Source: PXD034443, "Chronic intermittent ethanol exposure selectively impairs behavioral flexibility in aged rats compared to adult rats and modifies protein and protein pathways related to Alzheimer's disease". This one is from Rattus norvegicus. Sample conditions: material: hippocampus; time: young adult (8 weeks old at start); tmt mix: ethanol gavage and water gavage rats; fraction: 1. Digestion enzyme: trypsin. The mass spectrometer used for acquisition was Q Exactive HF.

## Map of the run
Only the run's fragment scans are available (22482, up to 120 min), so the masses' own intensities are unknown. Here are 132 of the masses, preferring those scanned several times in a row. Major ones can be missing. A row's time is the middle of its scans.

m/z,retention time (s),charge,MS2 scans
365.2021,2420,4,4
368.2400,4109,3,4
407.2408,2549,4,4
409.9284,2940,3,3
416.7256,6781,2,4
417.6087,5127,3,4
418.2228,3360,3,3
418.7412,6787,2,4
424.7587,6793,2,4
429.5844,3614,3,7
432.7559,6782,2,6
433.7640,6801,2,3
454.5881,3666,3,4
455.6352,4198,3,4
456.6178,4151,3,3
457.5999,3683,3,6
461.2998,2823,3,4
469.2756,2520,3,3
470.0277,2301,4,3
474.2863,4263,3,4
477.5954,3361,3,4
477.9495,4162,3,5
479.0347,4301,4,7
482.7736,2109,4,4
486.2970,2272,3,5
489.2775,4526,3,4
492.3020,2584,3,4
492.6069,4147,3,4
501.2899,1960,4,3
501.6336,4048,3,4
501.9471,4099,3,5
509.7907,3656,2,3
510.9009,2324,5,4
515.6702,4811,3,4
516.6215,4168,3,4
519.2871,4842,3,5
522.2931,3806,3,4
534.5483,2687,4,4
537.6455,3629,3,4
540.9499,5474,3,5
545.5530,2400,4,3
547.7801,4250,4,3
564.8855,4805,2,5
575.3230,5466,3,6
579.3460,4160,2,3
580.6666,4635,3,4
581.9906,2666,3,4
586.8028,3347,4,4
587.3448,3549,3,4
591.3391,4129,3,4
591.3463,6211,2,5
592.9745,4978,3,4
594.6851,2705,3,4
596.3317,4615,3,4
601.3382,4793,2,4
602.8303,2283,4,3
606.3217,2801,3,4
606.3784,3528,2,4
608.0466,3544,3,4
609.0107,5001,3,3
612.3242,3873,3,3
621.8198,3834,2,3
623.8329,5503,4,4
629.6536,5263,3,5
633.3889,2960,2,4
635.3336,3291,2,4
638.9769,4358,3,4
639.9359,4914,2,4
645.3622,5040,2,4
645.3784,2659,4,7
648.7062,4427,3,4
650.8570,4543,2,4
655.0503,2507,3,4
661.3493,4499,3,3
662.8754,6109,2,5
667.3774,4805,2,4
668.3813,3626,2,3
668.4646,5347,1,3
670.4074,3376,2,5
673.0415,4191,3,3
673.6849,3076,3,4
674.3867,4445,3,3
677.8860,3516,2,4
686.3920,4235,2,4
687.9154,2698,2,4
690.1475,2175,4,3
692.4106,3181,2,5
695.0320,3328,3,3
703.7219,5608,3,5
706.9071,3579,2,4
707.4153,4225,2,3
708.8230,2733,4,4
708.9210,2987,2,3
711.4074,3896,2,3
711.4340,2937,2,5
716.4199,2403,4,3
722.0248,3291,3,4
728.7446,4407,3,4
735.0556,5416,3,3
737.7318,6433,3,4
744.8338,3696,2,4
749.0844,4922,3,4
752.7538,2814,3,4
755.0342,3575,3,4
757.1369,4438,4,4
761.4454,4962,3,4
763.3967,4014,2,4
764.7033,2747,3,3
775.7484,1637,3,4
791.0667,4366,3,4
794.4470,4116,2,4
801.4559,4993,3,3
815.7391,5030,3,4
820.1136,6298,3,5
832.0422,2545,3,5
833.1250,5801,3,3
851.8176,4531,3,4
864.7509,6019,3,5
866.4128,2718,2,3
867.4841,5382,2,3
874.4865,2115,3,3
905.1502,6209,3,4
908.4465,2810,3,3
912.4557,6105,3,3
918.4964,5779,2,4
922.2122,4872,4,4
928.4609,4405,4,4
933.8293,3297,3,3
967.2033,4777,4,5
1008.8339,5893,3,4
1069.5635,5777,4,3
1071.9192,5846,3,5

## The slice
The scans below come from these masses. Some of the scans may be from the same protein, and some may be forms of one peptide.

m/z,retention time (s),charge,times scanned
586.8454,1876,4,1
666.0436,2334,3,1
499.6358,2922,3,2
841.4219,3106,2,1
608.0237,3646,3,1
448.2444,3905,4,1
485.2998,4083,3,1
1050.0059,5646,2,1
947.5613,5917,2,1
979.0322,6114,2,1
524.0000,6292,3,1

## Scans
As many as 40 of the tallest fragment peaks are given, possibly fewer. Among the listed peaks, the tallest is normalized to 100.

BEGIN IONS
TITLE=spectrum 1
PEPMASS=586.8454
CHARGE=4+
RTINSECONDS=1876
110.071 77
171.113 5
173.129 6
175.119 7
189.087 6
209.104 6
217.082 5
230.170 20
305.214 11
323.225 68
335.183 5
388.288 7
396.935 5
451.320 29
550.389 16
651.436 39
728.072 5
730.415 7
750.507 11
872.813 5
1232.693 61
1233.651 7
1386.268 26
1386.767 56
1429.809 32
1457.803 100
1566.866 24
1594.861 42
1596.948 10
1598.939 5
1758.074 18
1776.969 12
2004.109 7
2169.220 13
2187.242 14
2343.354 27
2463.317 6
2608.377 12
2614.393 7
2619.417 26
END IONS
Candidate sequences:
1. AVAREESGK(tmtpro)PGAHVTVK(tmtpro) [secure]
Fragment assignments:
- 1457.803: b12
- 110.071: imm(H)
- 1232.693: b9
- 1386.767: b11
- 1594.861: b13
- 651.436: y3
- 1429.809: a12
- 451.320: y1
- 1566.866: a13
- 550.389: y2
- 1776.969: b15-H2O
- 750.507: y4
- 305.214: intact tag
- 189.087: int ES-CO
- 209.104: int AH
- 217.082: int ES
- 171.113: b2

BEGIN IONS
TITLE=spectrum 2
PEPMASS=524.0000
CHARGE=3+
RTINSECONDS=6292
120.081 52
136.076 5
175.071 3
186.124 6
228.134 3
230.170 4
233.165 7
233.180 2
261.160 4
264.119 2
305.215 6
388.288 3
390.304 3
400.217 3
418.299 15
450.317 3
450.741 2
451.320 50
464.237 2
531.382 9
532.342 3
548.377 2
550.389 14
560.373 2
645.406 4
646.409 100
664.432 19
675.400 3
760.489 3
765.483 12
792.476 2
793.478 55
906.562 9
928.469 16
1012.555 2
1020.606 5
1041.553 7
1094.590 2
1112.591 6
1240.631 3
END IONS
Candidate sequences:
1. (tmtpro)-LLDFLNVK(tmtpro) [secure]
Fragment assignments:
- 646.409: b3
- 793.478: b4
- 120.081: imm(F)
- 451.320: y1
- 664.432: y3
- 418.299: b1
- 550.389: y2
- 765.483: a4
- 906.562: b5
- 531.382: b2
- 233.165: int FL-CO
- 305.215: intact tag
- 1020.606: b6
- 261.160: int FL
- 760.489: y4-NH3
- 390.304: a1
- 228.134: int LN

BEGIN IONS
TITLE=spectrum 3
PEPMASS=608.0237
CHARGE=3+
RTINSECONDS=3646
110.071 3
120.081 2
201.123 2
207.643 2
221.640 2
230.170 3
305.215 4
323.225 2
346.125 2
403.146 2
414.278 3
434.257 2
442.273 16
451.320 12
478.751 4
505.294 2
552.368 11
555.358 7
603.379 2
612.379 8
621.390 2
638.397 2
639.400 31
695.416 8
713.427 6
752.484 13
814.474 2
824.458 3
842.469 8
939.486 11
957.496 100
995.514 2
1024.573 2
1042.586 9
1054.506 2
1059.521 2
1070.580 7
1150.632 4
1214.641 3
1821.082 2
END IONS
Candidate sequences:
1. (tmtpro)-HLGTEDIISTK(tmtpro) [secure]
Fragment assignments:
- 957.496: b6
- 639.400: y3
- 442.273: b1
- 752.484: y4
- 451.320: y1
- 939.486: b6-H2O
- 552.368: y2
- 1042.586: a7
- 612.379: b3
- 695.416: b4-H2O
- 842.469: b5
- 555.358: b2
- 1070.580: b7
- 713.427: b4
- 305.215: intact tag
- 824.458: b5-H2O
- 414.278: a1
- 110.071: imm(H)
- 221.640: b1^2
- 814.474: a5
- 403.146: int GTED
- 346.125: int TED
- 621.390: y3-H2O
- 201.123: int IS

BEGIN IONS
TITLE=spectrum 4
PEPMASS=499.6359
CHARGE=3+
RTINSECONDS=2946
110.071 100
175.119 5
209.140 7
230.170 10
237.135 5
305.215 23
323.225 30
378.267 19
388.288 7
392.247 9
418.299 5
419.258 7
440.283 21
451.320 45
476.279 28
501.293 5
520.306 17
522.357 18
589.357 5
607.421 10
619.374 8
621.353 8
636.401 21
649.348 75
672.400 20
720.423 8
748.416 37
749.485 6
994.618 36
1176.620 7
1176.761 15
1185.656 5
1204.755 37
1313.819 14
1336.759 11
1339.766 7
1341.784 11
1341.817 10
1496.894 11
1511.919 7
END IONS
Candidate sequences:
1. (tmtpro)-SQEVINAK(tmtpro) [secure]
Fragment assignments:
- 649.348: b3
- 451.320: y1
- 748.416: b4
- 305.215: intact tag
- 636.401: y3
- 522.357: y2
- 520.306: b2
- 1496.894: p
- 392.247: b1
- 621.353: a3
- 720.423: a4
- 619.374: y3-NH3
- 749.485: y4

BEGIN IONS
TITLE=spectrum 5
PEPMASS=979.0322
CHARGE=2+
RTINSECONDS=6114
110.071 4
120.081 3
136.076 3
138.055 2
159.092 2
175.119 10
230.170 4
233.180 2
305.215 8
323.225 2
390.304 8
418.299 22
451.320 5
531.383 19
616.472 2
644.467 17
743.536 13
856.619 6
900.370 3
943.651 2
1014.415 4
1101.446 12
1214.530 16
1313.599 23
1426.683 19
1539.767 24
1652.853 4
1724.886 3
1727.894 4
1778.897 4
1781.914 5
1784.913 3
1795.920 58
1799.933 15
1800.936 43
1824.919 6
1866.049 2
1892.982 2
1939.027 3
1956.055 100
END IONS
Candidate sequences:
1. (tmtpro)-LLIVLSNC(cam)C(cam)YLER [secure]
Fragment assignments:
- 1539.767: y12
- 1313.599: y10
- 418.299: b1
- 1426.683: y11
- 531.383: b2
- 644.467: b3
- 1214.530: y9
- 743.536: b4
- 1101.446: y8
- 175.119: y1
- 390.304: a1
- 305.215: intact tag
- 856.619: b5
- 1014.415: y7
- 136.076: imm(Y)
- 900.370: y6
- 616.472: a3
- 943.651: b6

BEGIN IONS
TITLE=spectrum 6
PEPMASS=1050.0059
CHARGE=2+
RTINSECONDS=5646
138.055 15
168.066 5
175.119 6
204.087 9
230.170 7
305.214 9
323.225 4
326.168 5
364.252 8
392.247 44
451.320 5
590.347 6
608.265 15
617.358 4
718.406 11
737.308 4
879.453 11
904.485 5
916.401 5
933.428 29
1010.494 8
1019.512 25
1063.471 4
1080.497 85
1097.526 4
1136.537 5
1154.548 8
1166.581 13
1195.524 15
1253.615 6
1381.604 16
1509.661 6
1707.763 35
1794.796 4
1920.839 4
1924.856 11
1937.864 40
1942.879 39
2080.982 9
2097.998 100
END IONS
Candidate sequences:
1. (tmtpro)-SPTQWDFPVELC(cam)C(cam)R [secure]
Fragment assignments:
- 1080.497: y8
- 392.247: b1
- 1707.763: y13
- 933.428: y7
- 1019.512: b6
- 1381.604: y10
- 608.265: y4
- 1195.524: y9
- 1166.581: b7
- 718.406: b4
- 305.214: intact tag
- 364.252: a1
- 175.119: y1
- 1509.661: y11
- 590.347: b3
- 916.401: y7-NH3
- 904.485: b5
- 1063.471: y8-NH3
- 737.308: y5

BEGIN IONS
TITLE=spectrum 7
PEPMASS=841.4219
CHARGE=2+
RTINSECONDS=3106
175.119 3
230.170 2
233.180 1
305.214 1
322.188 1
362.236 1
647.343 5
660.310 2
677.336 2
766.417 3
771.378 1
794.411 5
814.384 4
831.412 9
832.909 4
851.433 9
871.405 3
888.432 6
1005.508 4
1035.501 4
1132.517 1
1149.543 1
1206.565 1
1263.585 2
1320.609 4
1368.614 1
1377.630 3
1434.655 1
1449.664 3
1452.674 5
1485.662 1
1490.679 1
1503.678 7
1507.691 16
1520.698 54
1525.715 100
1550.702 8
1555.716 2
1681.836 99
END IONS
Candidate sequences:
1. (tmtpro)-GGGGNFGPGPGSNFR [secure]
Fragment assignments:
- 1681.836: p
- 831.412: y8
- 851.433: b7
- 888.432: y9
- 794.411: b6
- 647.343: b5
- 832.909: p-NH3^2
- 1005.508: b9
- 1035.501: y10
- 814.384: y8-NH3
- 1320.609: y14
- 871.405: y9-NH3
- 175.119: y1
- 766.417: a6
- 677.336: y6
- 660.310: y6-NH3
- 1263.585: y13
- 1206.565: y12
- 1132.517: y11-NH3
- 362.236: b1
- 322.188: y2
- 305.214: intact tag
- 1149.543: y11

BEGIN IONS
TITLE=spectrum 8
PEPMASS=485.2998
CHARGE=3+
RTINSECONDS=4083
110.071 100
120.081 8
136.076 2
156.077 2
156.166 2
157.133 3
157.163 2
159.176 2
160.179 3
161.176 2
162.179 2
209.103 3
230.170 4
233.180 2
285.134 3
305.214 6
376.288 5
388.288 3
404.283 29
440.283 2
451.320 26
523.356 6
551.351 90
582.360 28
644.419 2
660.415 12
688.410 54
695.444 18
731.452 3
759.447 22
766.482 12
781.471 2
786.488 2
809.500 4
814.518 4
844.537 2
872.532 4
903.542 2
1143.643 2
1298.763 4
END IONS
Candidate sequences:
1. (tmtpro)-VFHALMK(tmtpro) [secure]
Fragment assignments:
- 110.071: imm(H)
- 551.351: b2
- 688.410: b3
- 404.283: b1
- 582.360: y2
- 451.320: y1
- 759.447: b4
- 695.444: y3
- 766.482: y4
- 660.415: a3
- 120.081: imm(F)
- 305.214: intact tag
- 523.356: a2
- 376.288: a1
- 872.532: b5
- 731.452: a4
- 209.103: int HA
- 285.134: int FH
- 903.542: y5
- 844.537: a5

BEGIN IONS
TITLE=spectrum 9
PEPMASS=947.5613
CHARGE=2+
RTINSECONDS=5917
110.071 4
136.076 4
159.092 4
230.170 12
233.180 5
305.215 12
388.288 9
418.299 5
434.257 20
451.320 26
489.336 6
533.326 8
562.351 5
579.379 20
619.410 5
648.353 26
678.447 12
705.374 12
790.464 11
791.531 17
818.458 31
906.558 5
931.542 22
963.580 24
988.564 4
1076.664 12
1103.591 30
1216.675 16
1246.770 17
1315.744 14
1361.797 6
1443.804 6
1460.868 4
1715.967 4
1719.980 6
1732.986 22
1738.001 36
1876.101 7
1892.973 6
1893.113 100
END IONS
Candidate sequences:
1. (tmtpro)-EVDGLIGDLVQK(tmtpro) [secure]
Fragment assignments:
- 818.458: b5
- 1103.591: b8
- 648.353: b3
- 451.320: y1
- 963.580: y6
- 931.542: b6
- 434.257: b1
- 579.379: y2
- 791.531: y4
- 1246.770: y9
- 1216.675: b9
- 1315.744: b10
- 305.215: intact tag
- 705.374: b4
- 678.447: y3
- 1076.664: y7
- 790.464: a5
- 533.326: b2
- 1443.804: b11
- 1361.797: y10
- 906.558: y5
- 562.351: y2-NH3
- 988.564: b7
- 1460.868: y11

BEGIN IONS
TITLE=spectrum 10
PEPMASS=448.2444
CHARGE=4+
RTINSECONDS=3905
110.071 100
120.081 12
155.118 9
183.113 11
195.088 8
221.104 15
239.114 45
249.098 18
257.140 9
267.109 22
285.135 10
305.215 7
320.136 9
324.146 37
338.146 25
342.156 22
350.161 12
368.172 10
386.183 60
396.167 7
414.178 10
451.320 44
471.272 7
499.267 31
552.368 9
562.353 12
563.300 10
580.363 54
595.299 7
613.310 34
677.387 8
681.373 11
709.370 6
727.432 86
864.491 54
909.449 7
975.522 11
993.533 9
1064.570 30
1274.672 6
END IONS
Candidate sequences:
1. HTFLNIAEHFEK(tmtpro) [secure]
Fragment assignments:
- 110.071: imm(H)
- 727.432: y3
- 386.183: b3
- 580.363: y2
- 864.491: y4
- 239.114: b2
- 451.320: y1
- 613.310: b5
- 499.267: b4
- 1064.570: y6
- 338.146: int AEH
- 267.109: int EH
- 249.098: int EH-H2O
- 221.104: b2-H2O
- 120.081: imm(F)
- 562.353: y2-H2O
- 975.522: y5-H2O
- 285.135: int HF
- 368.172: b3-H2O
- 414.178: int EHF
- 993.533: y5
- 257.140: int HF-CO
- 320.136: int AEH-H2O
- 305.215: intact tag
- 396.167: int EHF-H2O
- 471.272: a4
- 595.299: b5-H2O
- 909.449: b8-NH3
- 709.370: b6-NH3
- 1274.672: y8-NH3

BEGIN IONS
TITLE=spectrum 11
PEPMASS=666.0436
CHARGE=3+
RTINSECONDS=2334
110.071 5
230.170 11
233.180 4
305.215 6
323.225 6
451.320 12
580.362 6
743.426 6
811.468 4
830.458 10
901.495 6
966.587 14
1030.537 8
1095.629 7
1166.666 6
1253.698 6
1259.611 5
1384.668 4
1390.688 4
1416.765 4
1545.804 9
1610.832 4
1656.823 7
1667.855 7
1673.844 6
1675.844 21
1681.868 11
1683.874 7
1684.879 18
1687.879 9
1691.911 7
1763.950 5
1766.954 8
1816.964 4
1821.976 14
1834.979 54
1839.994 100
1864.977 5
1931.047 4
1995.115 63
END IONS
Candidate sequences:
1. (tmtpro)-K(tmtpro)NDEASYEK(tmtpro) [secure]
Fragment assignments:
- 966.587: b3
- 451.320: y1
- 830.458: y4
- 1545.804: b8
- 1030.537: y6
- 1095.629: b4
- 1166.666: b5
- 1253.698: b6
- 743.426: y3
- 580.362: y2
- 305.215: intact tag
- 901.495: y5
- 1259.611: y8
- 1416.765: b7

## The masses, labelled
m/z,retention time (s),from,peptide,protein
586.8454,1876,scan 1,AVAREESGK(tmtpro)PGAHVTVK(tmtpro),Hnrnpa2b1
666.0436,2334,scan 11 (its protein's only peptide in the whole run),(tmtpro)-K(tmtpro)NDEASYEK(tmtpro),Epc1 (rests on one peptide)
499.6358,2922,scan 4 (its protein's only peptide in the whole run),(tmtpro)-SQEVINAK(tmtpro),Fam110b (rests on one peptide)
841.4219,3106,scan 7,(tmtpro)-GGGGNFGPGPGSNFR,Hnrnpa2b1
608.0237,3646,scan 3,(tmtpro)-HLGTEDIISTK(tmtpro),Sacs
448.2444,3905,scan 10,HTFLNIAEHFEK(tmtpro),Exoc2
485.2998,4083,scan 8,(tmtpro)-VFHALMK(tmtpro),Sacs
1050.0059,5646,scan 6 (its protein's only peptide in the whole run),(tmtpro)-SPTQWDFPVELC(cam)C(cam)R,Trappc11 (rests on one peptide)
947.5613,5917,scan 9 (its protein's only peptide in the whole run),(tmtpro)-EVDGLIGDLVQK(tmtpro),Enpp4 (rests on one peptide)
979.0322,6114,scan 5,(tmtpro)-LLIVLSNC(cam)C(cam)YLER,Exoc2
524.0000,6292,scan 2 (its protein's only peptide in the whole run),(tmtpro)-LLDFLNVK(tmtpro),Dipk2a (rests on one peptide)

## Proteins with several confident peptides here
- Scans 1 and 7: 2 peptides of Heterogeneous nuclear ribonucleoproteins A2/B1 (Hnrnpa2b1, A7VJC2). These scans cover residues 96-112 and 214-228 of its 353 residues.
- Scans 3 and 8: 2 peptides of Sacsin (Sacs, D4A1D3). These scans cover residues 3330-3336 and 3851-3861 of its 4590 residues.
- Scans 5 and 10: 2 peptides of Exocyst complex component 2 (Exoc2, O54921). These scans cover residues 711-735 of its 924 residues.